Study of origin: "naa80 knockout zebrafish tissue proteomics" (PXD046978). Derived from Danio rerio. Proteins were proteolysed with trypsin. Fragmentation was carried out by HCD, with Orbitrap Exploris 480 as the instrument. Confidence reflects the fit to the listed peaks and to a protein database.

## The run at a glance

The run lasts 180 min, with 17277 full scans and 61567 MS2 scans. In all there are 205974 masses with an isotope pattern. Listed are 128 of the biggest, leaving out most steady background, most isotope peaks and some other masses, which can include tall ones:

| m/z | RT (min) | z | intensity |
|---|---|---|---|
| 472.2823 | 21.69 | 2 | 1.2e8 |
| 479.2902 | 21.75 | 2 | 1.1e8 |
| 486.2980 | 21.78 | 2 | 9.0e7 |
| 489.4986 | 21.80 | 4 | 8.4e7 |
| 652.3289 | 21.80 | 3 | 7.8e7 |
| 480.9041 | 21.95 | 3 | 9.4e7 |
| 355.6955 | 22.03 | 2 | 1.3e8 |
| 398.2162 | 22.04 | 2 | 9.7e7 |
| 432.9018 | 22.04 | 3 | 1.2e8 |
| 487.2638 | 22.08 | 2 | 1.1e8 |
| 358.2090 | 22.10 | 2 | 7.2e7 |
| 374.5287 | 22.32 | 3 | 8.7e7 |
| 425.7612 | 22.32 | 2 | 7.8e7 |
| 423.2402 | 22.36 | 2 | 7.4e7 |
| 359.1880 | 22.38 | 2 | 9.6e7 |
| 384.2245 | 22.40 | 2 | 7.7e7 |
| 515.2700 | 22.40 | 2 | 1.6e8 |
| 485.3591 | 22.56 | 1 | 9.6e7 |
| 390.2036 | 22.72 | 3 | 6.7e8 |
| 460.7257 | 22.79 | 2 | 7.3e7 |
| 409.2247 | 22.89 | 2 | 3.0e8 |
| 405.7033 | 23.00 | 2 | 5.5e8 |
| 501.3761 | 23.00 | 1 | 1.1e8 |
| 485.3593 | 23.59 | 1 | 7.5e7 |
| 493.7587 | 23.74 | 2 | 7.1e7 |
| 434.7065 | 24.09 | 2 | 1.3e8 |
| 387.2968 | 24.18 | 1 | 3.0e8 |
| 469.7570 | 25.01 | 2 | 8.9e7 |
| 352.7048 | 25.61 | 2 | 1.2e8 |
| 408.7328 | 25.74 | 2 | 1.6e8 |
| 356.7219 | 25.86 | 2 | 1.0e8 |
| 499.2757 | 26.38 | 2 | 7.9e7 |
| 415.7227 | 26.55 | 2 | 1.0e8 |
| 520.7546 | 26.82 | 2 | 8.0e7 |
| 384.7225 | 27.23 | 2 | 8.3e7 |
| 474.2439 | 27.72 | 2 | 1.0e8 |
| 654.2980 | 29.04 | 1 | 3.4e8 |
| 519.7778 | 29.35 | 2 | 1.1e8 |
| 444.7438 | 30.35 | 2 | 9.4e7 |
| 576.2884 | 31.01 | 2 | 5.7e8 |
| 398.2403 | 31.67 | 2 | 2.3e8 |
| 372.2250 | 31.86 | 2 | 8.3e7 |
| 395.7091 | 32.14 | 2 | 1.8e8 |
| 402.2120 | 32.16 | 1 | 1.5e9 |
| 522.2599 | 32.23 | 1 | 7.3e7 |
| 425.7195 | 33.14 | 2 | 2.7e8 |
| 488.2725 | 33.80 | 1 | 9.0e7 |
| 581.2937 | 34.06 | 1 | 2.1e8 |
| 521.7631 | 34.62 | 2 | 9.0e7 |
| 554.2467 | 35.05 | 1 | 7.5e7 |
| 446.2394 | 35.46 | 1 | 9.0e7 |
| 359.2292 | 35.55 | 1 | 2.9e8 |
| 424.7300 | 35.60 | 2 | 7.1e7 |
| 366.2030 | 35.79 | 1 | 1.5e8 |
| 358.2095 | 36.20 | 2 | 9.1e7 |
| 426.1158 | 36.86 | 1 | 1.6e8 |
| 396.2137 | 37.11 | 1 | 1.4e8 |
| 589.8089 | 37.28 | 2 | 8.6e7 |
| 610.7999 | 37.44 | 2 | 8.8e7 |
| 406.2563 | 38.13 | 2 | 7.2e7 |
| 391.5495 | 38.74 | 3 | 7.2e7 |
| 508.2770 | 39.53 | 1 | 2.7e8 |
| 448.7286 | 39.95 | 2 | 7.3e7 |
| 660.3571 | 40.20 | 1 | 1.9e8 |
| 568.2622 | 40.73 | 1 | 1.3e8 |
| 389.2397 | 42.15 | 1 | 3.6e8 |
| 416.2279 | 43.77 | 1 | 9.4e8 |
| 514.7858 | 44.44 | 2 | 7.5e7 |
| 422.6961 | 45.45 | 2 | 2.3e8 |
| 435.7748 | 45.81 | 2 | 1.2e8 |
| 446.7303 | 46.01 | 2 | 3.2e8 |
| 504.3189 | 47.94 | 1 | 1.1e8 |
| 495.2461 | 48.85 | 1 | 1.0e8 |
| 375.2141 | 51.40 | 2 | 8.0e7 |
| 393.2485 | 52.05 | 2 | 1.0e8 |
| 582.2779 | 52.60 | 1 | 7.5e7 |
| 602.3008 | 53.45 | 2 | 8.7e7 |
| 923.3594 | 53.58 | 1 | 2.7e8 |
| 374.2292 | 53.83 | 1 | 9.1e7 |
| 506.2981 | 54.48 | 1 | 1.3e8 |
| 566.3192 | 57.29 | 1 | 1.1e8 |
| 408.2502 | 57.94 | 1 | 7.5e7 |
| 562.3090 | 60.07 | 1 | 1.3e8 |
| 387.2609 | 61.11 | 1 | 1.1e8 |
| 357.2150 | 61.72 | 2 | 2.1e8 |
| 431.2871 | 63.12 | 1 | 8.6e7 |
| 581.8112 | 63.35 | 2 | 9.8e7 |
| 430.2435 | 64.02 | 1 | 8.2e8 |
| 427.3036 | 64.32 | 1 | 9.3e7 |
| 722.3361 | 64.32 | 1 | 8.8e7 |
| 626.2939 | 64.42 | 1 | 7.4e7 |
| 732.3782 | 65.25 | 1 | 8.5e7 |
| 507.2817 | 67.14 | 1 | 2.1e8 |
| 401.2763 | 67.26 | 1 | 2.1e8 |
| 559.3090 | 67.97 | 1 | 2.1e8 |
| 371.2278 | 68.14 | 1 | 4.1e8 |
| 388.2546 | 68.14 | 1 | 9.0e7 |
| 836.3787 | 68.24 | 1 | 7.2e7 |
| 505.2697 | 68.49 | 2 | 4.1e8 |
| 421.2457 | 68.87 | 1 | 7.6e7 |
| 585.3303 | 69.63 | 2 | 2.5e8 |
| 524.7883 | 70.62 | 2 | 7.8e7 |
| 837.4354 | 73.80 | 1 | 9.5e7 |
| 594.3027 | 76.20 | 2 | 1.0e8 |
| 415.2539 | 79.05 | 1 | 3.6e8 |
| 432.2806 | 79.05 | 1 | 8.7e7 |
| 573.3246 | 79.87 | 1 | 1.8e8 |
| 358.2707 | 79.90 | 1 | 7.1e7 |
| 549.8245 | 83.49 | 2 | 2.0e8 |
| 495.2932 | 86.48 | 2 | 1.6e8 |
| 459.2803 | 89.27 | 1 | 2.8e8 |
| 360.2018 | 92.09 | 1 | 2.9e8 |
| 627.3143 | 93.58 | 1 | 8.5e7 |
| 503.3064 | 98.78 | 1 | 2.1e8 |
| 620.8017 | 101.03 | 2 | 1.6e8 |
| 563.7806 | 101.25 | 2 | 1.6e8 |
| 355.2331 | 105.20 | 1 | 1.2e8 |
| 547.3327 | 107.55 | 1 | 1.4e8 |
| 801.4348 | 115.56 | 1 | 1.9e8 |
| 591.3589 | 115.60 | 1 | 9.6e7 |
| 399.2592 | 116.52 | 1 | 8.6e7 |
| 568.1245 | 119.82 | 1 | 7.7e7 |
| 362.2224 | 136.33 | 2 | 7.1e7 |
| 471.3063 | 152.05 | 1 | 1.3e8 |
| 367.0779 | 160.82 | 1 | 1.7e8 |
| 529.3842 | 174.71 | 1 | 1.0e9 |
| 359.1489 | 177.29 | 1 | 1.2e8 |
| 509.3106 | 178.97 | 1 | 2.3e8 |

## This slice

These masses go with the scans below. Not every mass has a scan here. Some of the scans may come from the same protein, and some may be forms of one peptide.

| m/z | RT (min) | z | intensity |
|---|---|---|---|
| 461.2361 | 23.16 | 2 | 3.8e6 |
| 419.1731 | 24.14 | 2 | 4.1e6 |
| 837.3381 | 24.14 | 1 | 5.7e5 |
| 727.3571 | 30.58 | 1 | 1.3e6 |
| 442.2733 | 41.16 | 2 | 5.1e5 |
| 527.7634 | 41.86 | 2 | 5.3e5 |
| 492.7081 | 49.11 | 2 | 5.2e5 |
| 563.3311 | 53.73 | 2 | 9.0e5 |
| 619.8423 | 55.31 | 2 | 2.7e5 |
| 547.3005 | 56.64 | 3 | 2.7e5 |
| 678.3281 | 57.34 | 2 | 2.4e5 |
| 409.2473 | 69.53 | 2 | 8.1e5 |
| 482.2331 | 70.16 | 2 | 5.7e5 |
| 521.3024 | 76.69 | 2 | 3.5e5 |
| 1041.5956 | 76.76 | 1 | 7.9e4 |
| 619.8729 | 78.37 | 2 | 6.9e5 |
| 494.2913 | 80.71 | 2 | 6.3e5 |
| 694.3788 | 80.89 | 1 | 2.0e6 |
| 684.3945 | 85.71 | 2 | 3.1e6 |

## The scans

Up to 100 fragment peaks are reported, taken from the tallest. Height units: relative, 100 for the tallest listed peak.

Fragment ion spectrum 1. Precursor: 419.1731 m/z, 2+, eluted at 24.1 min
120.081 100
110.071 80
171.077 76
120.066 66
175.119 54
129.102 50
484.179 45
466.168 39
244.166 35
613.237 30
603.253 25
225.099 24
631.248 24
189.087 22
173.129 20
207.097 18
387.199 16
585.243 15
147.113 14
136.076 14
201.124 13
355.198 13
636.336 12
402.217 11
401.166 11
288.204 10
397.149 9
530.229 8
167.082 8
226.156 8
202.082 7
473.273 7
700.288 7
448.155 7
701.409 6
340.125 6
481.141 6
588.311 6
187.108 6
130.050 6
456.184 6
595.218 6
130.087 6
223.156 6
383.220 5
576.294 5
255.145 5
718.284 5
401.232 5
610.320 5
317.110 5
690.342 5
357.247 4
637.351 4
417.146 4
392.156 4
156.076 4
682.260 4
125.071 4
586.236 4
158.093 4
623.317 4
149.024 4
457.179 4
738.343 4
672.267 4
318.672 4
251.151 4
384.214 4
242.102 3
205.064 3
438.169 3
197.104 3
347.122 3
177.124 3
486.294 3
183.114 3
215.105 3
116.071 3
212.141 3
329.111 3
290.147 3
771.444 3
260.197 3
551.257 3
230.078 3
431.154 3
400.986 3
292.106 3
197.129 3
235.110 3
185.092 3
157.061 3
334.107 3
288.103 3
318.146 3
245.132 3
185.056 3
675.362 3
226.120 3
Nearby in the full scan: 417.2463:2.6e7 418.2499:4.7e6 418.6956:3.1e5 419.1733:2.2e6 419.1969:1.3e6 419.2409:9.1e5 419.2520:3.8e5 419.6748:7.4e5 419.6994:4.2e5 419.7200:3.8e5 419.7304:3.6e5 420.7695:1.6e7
Suggested sequence: HSDGSFST (99%)
Ions assigned: 110.071 -> Imm-H, 120.066 -> y1, 120.081 -> Imm-F, 189.087 -> y2-H2O, 197.104 -> a2, 207.097 -> y2, 225.099 -> b2, 235.110 -> int(SF), 340.125 -> b3, 347.122 -> int(SDGS), 397.149 -> b4, 456.184 -> a5, 466.168 -> b5-H2O, 484.179 -> b5, 603.253 -> a6, 631.248 -> b6, 682.260 -> y7-H2O, 700.288 -> y7, 718.284 -> b7

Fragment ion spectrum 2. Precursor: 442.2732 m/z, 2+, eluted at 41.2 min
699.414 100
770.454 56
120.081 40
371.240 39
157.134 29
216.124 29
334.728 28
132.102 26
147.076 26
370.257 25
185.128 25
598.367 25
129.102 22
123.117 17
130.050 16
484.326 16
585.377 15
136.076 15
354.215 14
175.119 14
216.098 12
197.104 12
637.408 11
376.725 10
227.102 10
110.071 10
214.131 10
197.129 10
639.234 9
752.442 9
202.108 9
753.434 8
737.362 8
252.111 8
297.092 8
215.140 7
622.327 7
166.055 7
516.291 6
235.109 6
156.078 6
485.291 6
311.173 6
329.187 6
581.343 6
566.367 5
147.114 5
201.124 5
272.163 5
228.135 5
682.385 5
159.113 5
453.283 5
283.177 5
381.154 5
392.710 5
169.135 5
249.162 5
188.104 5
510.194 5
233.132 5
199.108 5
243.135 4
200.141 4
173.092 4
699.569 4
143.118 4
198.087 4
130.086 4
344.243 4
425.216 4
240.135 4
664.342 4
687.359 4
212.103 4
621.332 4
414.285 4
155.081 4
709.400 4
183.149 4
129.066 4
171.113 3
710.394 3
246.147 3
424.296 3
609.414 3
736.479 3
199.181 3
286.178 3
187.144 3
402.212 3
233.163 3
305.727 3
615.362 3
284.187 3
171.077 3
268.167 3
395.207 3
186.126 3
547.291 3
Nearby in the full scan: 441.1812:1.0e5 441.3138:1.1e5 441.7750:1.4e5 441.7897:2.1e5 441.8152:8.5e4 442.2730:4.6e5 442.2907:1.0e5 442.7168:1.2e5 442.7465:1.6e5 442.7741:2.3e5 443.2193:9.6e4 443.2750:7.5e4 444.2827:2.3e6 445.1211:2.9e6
Suggested sequence: IATNLPVR (99%)
Ions assigned: 157.134 -> a2, 175.119 -> y1, 185.128 -> b2, 268.167 -> b3-H2O, 286.178 -> b3, 354.215 -> y3-NH3, 371.240 -> y3, 376.725 -> y7-H2O++, 484.326 -> y4, 581.343 -> y5-NH3, 598.367 -> y5, 682.385 -> y6-NH3, 699.414 -> y6, 752.442 -> y7-H2O, 753.434 -> y7-NH3, 770.454 -> y7

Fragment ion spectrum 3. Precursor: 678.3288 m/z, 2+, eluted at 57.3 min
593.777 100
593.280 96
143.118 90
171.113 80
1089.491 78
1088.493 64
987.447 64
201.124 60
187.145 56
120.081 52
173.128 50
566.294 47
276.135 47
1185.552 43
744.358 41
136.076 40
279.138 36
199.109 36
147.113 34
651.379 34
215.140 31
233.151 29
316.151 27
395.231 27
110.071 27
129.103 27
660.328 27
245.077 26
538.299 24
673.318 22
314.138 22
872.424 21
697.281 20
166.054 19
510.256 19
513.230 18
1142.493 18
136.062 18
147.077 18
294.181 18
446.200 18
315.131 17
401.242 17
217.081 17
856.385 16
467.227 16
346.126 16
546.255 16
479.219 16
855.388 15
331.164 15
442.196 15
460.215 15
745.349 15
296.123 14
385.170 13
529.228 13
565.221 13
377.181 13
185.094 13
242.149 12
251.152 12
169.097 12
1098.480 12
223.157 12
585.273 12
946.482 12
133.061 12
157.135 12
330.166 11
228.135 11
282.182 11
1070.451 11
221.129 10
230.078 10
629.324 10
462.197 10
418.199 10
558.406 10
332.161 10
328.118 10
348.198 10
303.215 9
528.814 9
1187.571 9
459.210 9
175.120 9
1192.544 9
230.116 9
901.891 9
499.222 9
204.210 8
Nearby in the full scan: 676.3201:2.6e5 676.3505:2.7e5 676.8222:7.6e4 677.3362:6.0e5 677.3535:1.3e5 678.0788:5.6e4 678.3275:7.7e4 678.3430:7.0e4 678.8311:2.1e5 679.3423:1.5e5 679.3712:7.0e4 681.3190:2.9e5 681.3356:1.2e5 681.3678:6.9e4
Suggested sequence: AVPTDQAYN(deam)TFK (99%)
Ions assigned: 120.081 -> Imm-F, 129.103 -> y1-H2O, 136.076 -> Imm-Y, 143.118 -> a2, 147.113 -> y1, 171.113 -> b2, 294.181 -> y2, 296.123 -> int(PTD-H2O), 314.138 -> int(PTD), 315.131 -> int(DQA), 395.231 -> y3, 442.196 -> int(PTDQ), 510.256 -> y4, 513.230 -> int(PTDQA), 593.280 -> y10++, 593.777 -> y10++ isotope, 673.318 -> y5, 744.358 -> y6, 855.388 -> y7-NH3, 856.385 -> y7-NH3 isotope, 872.424 -> y7, 987.447 -> y8, 1088.493 -> y9, 1089.491 -> y9 isotope, 1185.552 -> y10

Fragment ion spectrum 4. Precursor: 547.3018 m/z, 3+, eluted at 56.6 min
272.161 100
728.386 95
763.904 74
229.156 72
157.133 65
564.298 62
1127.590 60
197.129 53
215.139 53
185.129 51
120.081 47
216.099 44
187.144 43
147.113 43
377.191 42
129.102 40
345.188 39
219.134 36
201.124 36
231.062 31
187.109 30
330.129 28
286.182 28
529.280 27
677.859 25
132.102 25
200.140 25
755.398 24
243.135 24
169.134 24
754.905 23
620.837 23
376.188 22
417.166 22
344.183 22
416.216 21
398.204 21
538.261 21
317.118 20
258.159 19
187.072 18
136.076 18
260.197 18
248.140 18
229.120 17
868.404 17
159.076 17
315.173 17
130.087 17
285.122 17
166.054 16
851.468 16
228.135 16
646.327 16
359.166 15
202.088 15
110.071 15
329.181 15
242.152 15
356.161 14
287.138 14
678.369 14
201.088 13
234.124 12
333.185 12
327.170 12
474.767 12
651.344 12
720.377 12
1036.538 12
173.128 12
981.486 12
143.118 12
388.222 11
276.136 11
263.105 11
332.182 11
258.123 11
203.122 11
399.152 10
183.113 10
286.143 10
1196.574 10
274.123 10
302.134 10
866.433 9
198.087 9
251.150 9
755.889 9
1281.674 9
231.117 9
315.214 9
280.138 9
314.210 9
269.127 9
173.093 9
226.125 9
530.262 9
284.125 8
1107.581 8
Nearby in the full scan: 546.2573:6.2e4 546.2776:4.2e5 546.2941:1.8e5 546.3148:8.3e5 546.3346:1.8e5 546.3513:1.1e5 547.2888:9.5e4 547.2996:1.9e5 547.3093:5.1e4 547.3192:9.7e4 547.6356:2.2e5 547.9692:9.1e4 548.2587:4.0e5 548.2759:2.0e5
Suggested sequence: IATNLPVREPEC(cam)LK (99%)
Ions assigned: 129.102 -> y1-H2O, 130.087 -> y1-NH3, 147.113 -> y1, 157.133 -> a2, 185.129 -> b2, 260.197 -> y2, 269.127 -> int(ATN-H2O), 287.138 -> int(ATN), 329.181 -> int(TNL), 564.298 -> y9++, 620.837 -> y10++, 646.327 -> y5, 677.859 -> y11++, 728.386 -> y12++, 754.905 -> y13-H2O++, 755.398 -> y13-NH3++, 763.904 -> y13++, 1127.590 -> y9

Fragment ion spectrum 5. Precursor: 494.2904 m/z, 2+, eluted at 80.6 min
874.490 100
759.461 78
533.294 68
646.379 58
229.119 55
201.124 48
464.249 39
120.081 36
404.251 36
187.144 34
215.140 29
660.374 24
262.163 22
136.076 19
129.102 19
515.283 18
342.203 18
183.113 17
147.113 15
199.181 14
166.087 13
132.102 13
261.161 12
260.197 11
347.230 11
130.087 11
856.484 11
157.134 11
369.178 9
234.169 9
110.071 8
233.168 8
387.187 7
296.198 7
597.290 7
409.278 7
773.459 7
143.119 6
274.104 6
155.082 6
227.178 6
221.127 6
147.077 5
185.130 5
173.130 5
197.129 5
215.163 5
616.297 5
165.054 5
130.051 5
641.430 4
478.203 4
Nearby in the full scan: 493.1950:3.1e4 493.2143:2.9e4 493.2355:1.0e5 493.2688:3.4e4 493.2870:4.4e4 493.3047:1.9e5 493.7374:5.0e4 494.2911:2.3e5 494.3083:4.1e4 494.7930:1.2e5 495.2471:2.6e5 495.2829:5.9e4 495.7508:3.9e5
Suggested sequence: IDLIEGSLK (99%)
Ions assigned: 129.102 -> y1-H2O, 130.087 -> y1-NH3, 147.113 -> y1, 201.124 -> a2, 229.119 -> b2, 260.197 -> y2, 274.104 -> int(EGS), 342.203 -> b3, 347.230 -> y3, 387.187 -> int(IEGS), 404.251 -> y4, 515.283 -> y5-H2O, 533.294 -> y5, 646.379 -> y6, 759.461 -> y7, 856.484 -> y8-H2O, 874.490 -> y8

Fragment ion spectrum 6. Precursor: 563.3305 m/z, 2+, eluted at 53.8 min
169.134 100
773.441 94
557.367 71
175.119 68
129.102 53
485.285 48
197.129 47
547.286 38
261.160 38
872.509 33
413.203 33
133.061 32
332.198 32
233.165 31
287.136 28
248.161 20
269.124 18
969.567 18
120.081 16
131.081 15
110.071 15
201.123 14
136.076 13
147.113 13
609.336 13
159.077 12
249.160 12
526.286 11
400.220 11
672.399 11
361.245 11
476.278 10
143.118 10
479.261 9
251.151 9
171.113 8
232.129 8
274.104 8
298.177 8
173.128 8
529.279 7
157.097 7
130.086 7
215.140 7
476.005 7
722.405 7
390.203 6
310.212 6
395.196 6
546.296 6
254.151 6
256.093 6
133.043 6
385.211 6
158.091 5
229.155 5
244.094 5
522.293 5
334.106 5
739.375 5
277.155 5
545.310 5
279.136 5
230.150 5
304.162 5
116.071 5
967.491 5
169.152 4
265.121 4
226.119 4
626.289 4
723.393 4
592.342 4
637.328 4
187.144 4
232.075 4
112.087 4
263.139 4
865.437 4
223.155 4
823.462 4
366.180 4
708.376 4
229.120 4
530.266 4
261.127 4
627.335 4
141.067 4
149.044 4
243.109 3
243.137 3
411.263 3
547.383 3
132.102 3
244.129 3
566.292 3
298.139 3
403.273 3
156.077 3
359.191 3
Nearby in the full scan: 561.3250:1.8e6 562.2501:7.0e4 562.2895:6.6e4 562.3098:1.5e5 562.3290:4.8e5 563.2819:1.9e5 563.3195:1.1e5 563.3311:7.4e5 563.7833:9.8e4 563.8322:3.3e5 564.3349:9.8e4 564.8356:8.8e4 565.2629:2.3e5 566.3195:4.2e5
Suggested sequence: GVPVTDPVITK (99%)
Ions assigned: 129.102 -> a2, 130.086 -> y1-NH3, 147.113 -> y1, 157.097 -> b2, 230.150 -> y2-H2O, 248.161 -> y2, 254.151 -> b3, 298.177 -> int(PVT), 310.212 -> int(PVI), 361.245 -> y3, 411.263 -> int(PVIT), 413.203 -> int(PVTD), 476.278 -> y9-H2O++, 485.285 -> y9++, 557.367 -> y5, 672.399 -> y6, 773.441 -> y7, 872.509 -> y8, 969.567 -> y9

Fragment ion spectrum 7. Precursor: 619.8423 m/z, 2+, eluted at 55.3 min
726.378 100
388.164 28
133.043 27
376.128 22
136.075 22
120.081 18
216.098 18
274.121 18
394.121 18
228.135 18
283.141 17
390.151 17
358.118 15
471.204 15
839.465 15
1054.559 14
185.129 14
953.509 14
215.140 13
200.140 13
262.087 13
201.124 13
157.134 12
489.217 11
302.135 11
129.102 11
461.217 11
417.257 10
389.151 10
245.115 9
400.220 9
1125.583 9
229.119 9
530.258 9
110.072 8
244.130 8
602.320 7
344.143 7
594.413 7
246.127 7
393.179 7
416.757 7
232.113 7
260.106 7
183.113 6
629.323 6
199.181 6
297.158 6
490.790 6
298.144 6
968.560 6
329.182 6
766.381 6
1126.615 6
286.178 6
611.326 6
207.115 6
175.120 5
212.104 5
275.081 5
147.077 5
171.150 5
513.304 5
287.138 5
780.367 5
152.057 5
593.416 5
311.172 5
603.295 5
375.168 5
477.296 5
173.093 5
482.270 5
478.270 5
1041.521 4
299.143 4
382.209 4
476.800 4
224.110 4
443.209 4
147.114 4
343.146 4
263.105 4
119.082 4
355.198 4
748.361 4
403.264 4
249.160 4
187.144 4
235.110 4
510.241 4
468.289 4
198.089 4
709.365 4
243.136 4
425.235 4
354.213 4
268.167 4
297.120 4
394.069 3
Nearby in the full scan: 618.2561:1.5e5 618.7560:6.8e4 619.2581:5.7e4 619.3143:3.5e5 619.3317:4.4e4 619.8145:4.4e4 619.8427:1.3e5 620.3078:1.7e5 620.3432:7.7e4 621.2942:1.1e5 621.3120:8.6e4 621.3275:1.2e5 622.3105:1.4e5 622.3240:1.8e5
Relative to scan 2, this peptide measures about 355.14 Da heavier. Shared peaks include scan 2's b2 and b3. Shifted by that mass: scan 2's y1 to 530.258 (y4 here), y3 to 726.378 (y6 here), y4 to 839.465 (y7 here), y5 to 953.509 (y8 here), y6 to 1054.559 (y9 here).
Suggested sequence: IATNLPVREPE (99%)
Ions assigned: 157.134 -> a2, 185.129 -> b2, 245.115 -> y2, 268.167 -> b3-H2O, 286.178 -> b3, 287.138 -> int(ATN), 311.172 -> int(TNL-H2O), 329.182 -> int(TNL), 382.209 -> b4-H2O, 400.220 -> b4, 482.270 -> int(PVRE), 513.304 -> b5, 530.258 -> y4, 611.326 -> precursor-NH3++, 629.323 -> y5, 726.378 -> y6, 839.465 -> y7, 953.509 -> y8, 1054.559 -> y9, 1125.583 -> y10

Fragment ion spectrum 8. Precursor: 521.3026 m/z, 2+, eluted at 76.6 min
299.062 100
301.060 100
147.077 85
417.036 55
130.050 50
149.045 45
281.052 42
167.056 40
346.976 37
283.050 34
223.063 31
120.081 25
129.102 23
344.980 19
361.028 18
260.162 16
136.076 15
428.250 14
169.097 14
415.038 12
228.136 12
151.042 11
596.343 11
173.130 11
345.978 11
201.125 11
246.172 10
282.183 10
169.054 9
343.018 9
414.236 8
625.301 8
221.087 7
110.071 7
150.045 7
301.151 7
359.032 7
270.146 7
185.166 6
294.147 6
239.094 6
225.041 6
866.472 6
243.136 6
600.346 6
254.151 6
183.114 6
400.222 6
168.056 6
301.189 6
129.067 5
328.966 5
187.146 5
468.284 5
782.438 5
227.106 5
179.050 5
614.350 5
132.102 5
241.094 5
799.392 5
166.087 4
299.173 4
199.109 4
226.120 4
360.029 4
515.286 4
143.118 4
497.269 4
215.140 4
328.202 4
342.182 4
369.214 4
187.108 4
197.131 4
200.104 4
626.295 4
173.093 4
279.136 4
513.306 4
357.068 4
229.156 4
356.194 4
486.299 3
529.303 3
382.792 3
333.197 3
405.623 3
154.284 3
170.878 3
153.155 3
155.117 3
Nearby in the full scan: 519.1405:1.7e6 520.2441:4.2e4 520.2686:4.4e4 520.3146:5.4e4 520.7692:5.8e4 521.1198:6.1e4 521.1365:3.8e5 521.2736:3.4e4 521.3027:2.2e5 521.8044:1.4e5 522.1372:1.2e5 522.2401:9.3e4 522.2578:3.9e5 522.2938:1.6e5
Suggested sequence: VTAQLTPAIQ (99%)
Ions assigned: 129.067 -> y1-H2O, 130.050 -> y1-NH3, 147.077 -> y1, 173.130 -> a2, 183.114 -> b2-H2O, 201.125 -> b2, 243.136 -> y2-NH3, 254.151 -> b3-H2O, 260.162 -> y2, 270.146 -> int(TPA), 282.183 -> int(PAI), 301.151 -> int(TAQ), 400.222 -> b4, 414.236 -> int(TAQL), 428.250 -> y4, 513.306 -> b5, 529.303 -> y5, 596.343 -> b6-H2O, 614.350 -> b6, 782.438 -> b8

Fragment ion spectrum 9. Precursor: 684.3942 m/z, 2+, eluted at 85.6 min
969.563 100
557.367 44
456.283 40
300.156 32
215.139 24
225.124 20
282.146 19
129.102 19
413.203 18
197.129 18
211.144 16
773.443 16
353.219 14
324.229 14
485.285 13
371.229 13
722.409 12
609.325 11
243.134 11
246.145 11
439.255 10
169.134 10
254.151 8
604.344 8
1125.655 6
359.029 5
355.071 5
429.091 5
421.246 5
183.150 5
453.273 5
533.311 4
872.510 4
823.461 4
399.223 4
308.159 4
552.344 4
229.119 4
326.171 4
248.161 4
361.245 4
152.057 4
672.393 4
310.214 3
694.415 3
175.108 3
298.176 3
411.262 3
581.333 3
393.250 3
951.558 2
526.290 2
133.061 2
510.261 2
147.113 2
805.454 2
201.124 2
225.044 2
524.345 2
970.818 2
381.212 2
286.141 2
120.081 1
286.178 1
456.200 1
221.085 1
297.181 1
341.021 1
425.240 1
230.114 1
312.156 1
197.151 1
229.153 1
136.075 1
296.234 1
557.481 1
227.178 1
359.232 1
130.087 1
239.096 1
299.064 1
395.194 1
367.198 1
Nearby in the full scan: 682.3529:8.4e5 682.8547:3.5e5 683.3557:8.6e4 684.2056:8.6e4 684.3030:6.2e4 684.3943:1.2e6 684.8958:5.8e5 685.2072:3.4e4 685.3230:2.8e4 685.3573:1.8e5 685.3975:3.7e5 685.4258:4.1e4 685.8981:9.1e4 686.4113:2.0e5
Compared with scan 6, this peptide measures about 242.13 Da heavier. Shared peaks include that scan's y2, y3, y5, y6, y7, y8, y9 and y9++. Moved by the same mass: scan 6's b2 to 399.223 (b4 here).
Suggested sequence: EIGVPVTDPVITK (99%)
Ions assigned: 129.102 -> y1-H2O, 130.087 -> y1-NH3, 147.113 -> y1, 169.134 -> int(VP-CO), 197.129 -> int(VP), 201.124 -> int(VT), 215.139 -> a2, 225.124 -> b2-H2O, 243.134 -> b2, 248.161 -> y2, 254.151 -> int(GVP), 282.146 -> b3-H2O, 298.176 -> int(PVT), 300.156 -> b3, 310.214 -> int(PVI), 312.156 -> int(DPV), 353.219 -> int(GVPV), 361.245 -> y3, 371.229 -> a4, 381.212 -> b4-H2O, 399.223 -> b4, 411.262 -> int(PVIT), 413.203 -> int(PVTD), 425.240 -> int(DPVI), 485.285 -> y9++, 557.367 -> y5, 609.325 -> int(PVTDPV), 672.393 -> y6, 773.443 -> y7, 872.510 -> y8, 951.558 -> y9-H2O, 969.563 -> y9, 1125.655 -> y11

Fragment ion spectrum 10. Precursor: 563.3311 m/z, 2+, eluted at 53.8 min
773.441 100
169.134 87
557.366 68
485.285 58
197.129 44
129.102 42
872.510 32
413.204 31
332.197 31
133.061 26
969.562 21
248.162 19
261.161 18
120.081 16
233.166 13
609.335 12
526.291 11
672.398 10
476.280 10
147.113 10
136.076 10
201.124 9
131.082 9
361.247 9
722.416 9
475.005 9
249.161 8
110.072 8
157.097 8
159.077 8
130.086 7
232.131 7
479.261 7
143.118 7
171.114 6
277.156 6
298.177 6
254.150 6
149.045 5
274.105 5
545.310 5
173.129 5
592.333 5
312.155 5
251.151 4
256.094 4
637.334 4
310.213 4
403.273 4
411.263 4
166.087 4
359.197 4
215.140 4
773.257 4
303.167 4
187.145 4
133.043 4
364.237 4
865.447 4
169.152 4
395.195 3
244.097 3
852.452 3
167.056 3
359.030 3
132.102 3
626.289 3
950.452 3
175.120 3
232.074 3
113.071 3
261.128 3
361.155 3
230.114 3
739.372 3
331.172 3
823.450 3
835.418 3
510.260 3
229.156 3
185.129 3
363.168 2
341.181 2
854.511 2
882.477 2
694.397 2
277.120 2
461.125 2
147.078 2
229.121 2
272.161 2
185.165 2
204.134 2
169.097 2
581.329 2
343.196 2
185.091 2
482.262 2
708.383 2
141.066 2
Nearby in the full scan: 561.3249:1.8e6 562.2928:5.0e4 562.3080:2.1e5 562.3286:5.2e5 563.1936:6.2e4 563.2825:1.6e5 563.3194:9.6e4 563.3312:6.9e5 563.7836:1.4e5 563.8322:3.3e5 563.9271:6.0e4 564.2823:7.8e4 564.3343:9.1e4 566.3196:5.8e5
The same precursor as scan 6 and at about the same time. The peaks in common include scan 6's y2, y3, y5, y6, y7, y8, y9 and y9++.
Suggested sequence: GVPVTDPVITK (99%)
Ions assigned: 129.102 -> a2, 130.086 -> y1-NH3, 147.113 -> y1, 157.097 -> b2, 169.134 -> int(VP-CO), 173.129 -> int(VT-CO), 187.145 -> int(IT-CO), 197.129 -> int(VP), 201.124 -> int(VT), 215.140 -> int(IT), 248.162 -> y2, 254.150 -> b3, 298.177 -> int(PVT), 310.213 -> int(PVI), 312.155 -> int(DPV), 361.247 -> y3, 411.263 -> int(PVIT), 413.204 -> int(PVTD), 476.280 -> y9-H2O++, 485.285 -> y9++, 510.260 -> int(PVTDP), 557.366 -> y5, 672.398 -> y6, 773.441 -> y7, 872.510 -> y8, 969.562 -> y9

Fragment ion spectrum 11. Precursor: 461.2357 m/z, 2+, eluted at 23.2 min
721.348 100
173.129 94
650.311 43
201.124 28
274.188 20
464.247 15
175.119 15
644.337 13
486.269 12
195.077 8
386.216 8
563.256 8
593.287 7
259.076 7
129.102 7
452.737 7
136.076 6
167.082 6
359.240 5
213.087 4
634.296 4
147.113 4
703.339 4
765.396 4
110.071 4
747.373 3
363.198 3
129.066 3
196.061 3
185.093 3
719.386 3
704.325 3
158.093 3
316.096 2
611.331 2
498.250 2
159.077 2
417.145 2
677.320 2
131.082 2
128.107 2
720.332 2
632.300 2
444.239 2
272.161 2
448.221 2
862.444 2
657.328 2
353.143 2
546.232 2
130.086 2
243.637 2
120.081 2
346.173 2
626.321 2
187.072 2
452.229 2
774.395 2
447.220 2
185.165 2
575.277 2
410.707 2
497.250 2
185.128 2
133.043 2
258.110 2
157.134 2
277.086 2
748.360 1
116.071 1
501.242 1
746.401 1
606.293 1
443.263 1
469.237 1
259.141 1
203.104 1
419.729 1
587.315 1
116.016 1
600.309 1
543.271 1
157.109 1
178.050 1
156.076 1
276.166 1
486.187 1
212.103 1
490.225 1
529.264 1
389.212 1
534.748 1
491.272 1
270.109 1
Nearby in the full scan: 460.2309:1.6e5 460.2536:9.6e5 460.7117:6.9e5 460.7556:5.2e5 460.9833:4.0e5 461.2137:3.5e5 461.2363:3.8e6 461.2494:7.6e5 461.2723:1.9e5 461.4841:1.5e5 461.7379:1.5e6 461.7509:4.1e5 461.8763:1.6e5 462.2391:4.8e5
Suggested sequence: SLAGETSTR (99%)
Ions assigned: 129.066 -> int(AG), 157.109 -> y1-H2O, 157.134 -> int(LA-CO), 158.093 -> y1-NH3, 159.077 -> int(GE-CO), 173.129 -> a2, 175.119 -> y1, 185.128 -> int(LA), 187.072 -> int(GE), 201.124 -> b2, 258.110 -> int(AGE), 259.141 -> y2-NH3, 272.161 -> b3, 276.166 -> y2, 346.173 -> y3-NH3, 363.198 -> y3, 447.220 -> y4-NH3, 452.229 -> precursor-H2O++, 464.247 -> y4, 575.277 -> y5-H2O, 593.287 -> y5, 632.300 -> y6-H2O, 650.311 -> y6, 703.339 -> y7-H2O, 704.325 -> y7-NH3, 721.348 -> y7

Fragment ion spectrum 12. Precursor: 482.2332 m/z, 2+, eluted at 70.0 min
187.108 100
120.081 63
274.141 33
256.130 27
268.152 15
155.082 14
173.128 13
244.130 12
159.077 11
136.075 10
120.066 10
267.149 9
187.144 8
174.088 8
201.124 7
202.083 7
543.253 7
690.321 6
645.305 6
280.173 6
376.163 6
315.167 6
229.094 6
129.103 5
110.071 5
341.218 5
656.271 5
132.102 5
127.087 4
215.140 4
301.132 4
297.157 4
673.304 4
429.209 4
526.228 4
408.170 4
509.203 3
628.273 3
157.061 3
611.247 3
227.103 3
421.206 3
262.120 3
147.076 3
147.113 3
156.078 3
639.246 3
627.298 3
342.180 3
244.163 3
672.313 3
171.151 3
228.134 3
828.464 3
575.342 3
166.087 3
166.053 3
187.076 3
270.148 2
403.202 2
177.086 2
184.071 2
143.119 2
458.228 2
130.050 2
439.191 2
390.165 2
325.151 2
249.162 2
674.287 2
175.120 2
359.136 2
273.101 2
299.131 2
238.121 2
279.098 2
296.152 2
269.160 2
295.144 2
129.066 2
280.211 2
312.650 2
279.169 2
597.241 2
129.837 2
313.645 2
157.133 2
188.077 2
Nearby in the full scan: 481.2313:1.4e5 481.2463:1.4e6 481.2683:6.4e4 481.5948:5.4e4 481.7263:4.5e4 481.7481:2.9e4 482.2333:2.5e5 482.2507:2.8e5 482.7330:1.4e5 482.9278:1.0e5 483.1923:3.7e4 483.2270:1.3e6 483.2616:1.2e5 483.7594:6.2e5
Suggested sequence: NSLNNFPGT (99%)
Ions assigned: 120.066 -> y1, 120.081 -> Imm-F, 159.077 -> y2-H2O, 174.088 -> a2, 177.086 -> y2, 184.071 -> b2-H2O, 202.083 -> b2, 256.130 -> y3-H2O, 274.141 -> y3, 297.157 -> b3-H2O, 315.167 -> b3, 342.180 -> int(LNN), 376.163 -> int(NNF), 403.202 -> y4-H2O, 421.206 -> y4, 429.209 -> b4, 526.228 -> b5-NH3, 543.253 -> b5, 672.313 -> b6-H2O, 673.304 -> b6-NH3, 690.321 -> b6

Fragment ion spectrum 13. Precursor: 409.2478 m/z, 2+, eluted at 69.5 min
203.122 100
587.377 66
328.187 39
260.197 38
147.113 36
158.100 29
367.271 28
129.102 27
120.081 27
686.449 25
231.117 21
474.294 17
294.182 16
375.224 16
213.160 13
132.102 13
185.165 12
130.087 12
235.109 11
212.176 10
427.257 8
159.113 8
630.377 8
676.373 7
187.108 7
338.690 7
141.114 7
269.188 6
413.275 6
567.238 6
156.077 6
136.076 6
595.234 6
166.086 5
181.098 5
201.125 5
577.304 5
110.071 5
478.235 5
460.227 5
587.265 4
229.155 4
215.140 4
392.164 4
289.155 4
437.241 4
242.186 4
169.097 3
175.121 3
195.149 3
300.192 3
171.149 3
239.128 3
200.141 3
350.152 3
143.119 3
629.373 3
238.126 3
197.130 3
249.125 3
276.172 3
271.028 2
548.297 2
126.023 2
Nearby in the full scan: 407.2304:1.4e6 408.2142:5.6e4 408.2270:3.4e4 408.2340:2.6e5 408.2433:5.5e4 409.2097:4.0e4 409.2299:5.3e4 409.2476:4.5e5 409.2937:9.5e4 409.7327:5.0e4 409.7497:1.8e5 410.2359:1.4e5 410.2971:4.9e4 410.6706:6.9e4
Suggested sequence: MVLVDIK (65%); alternatively MVIVDIK (35%)
Ions assigned, taking the likeliest candidate: 129.102 -> y1-H2O, 130.087 -> y1-NH3, 147.113 -> y1, 185.165 -> int(VL-CO), 203.122 -> a2, 213.160 -> int(VL), 231.117 -> b2, 242.186 -> y2-H2O, 260.197 -> y2, 328.187 -> int(LVD), 375.224 -> y3, 427.257 -> int(VLVD), 474.294 -> y4, 587.377 -> y5, 686.449 -> y6

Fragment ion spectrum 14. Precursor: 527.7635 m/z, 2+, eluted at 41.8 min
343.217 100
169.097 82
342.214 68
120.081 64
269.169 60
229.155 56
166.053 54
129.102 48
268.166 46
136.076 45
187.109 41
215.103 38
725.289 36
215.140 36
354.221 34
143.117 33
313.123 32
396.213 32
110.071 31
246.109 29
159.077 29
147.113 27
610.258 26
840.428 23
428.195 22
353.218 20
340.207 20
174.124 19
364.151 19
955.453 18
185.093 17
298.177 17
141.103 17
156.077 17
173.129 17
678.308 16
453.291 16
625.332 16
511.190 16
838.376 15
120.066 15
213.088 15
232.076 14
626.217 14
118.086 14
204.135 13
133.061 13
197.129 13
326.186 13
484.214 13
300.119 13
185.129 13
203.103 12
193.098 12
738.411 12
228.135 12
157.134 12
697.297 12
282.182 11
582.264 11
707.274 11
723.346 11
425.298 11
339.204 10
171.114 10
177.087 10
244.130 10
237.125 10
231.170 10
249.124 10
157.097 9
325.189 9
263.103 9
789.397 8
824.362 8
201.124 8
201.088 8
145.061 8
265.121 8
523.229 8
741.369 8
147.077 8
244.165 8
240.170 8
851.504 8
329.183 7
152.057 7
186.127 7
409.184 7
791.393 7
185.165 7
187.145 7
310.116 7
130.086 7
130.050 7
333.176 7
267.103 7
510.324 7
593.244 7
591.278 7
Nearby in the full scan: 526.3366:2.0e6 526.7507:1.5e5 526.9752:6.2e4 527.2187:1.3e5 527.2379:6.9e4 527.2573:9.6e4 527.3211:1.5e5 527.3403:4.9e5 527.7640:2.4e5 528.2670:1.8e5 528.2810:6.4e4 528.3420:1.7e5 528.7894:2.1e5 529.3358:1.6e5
Suggested sequence: VDSNGDHVLV (65%); alternatively something unlisted (35%)
Ions assigned: 110.071 -> Imm-H, 118.086 -> y1, 187.109 -> a2, 215.103 -> b2, 231.170 -> y2, 697.297 -> a7, 707.274 -> b7-H2O, 725.289 -> b7, 824.362 -> b8, 840.428 -> y8, 955.453 -> y9

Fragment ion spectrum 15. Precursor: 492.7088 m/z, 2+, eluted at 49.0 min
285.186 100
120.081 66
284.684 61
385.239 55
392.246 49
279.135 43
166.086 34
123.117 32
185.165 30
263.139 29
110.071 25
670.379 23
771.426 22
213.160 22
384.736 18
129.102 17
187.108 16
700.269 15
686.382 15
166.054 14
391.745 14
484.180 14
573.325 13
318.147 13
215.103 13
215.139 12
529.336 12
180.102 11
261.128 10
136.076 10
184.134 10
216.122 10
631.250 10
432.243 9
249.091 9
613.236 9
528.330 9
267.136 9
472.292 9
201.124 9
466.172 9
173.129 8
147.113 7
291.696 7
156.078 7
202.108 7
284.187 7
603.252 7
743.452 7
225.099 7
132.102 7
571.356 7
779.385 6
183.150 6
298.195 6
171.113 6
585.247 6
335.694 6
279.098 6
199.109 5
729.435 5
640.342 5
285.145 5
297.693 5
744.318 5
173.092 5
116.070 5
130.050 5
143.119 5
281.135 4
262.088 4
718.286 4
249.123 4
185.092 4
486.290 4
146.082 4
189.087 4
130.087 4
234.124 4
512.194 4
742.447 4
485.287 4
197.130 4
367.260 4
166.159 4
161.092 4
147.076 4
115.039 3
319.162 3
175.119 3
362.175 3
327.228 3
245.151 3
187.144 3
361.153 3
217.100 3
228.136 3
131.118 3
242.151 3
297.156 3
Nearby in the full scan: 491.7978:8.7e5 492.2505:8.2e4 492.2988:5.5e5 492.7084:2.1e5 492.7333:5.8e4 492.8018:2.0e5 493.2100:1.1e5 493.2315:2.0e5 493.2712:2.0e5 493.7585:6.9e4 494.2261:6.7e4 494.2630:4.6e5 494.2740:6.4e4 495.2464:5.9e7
Compared with scan 1, the neutral mass is about 147.07 Da heavier. Shared peaks include scan 1's b2, b5, b6 and b7. Shifted by that mass: that scan's y1 to 267.136 (y2 here).
Suggested sequence: HSDGSFSTF (70%); alternatively something unlisted (30%)
Ions assigned: 110.071 -> Imm-H, 120.081 -> Imm-F, 166.086 -> y1, 225.099 -> b2, 249.123 -> y2-H2O, 267.136 -> y2, 466.172 -> b5-H2O, 484.180 -> b5, 603.252 -> a6, 613.236 -> b6-H2O, 631.250 -> b6, 700.269 -> b7-H2O, 718.286 -> b7

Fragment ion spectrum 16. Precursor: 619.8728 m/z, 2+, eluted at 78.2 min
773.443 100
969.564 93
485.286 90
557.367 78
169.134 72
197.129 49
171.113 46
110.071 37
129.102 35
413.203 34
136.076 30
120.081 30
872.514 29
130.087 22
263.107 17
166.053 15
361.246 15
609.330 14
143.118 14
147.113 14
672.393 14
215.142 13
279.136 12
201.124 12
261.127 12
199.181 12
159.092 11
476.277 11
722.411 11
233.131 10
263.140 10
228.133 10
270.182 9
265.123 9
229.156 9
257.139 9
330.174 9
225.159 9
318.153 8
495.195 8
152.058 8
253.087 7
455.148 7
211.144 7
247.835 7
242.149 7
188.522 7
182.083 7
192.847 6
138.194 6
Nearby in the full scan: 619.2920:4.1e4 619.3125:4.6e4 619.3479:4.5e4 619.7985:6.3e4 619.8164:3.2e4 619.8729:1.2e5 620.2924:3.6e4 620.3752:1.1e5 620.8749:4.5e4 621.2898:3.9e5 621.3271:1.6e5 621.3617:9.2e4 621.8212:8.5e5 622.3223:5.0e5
Against scan 10, the neutral mass is about 113.08 Da heavier. Recurring here: that scan's y1, y3, y5, y6, y7, y8, y9 and y9++. Shifted by that mass: scan 10's b2 to 270.182 (b3 here).
Suggested sequence: IGVPVTDPVITK (99%)
Ions assigned: 129.102 -> y1-H2O, 130.087 -> y1-NH3, 143.118 -> a2, 147.113 -> y1, 169.134 -> int(VP-CO), 171.113 -> b2, 197.129 -> int(VP), 201.124 -> int(VT), 215.142 -> int(IT), 270.182 -> b3, 361.246 -> y3, 413.203 -> int(PVTD), 476.277 -> y9-H2O++, 485.286 -> y9++, 557.367 -> y5, 609.330 -> int(PVTDPV), 672.393 -> y6, 773.443 -> y7, 872.514 -> y8, 969.564 -> y9

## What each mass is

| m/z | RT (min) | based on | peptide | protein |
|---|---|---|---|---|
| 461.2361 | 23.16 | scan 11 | SLAGETSTR | a2m3f |
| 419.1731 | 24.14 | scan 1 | HSDGSFST | a2m3f |
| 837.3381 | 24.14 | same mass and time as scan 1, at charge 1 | HSDGSFST | a2m3f |
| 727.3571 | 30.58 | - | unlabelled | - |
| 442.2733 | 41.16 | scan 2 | IATNLPVR | a2m3f |
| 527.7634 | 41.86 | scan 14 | VDSNGDHVLV (uncertain) | a2m3f, if the peptide is right |
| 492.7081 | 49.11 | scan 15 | HSDGSFSTF (uncertain) | a2m3f, if the peptide is right |
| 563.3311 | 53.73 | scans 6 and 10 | GVPVTDPVITK | a2m3f |
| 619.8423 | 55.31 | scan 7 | IATNLPVREPE | a2m3f |
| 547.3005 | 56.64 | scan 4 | IATNLPVREPEC(cam)LK | a2m3f |
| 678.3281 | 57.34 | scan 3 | AVPTDQAYN(deam)TFK | a2m3f |
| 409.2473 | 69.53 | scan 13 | MVLVDIK (I or L uncertain) | a2m3f |
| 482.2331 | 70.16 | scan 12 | NSLNNFPGT | a2m3f |
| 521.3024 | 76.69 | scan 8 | VTAQLTPAIQ | a2m3f |
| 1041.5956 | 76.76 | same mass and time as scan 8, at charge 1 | VTAQLTPAIQ | a2m3f |
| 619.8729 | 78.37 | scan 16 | IGVPVTDPVITK | a2m3f |
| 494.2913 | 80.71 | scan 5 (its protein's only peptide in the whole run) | IDLIEGSLK | tmem45b (rests on one peptide) |
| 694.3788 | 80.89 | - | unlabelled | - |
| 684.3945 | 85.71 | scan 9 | EIGVPVTDPVITK | a2m3f |

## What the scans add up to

- Scans 1, 2, 3, 4, 6, 7, 8, 9, 10, 11, 12, 13 and 16: 12 peptides of Alpha-2-macroglobulin-like protein 1 (a2m3f, A0AB32TGY7). These scans cover residues 668-679, 685-698, 1003-1012, 1031-1038, 1118-1130, 1156-1164, 1292-1300 and 1365-1371 of its 1457 residues. Scans 14 and 15 may belong here too.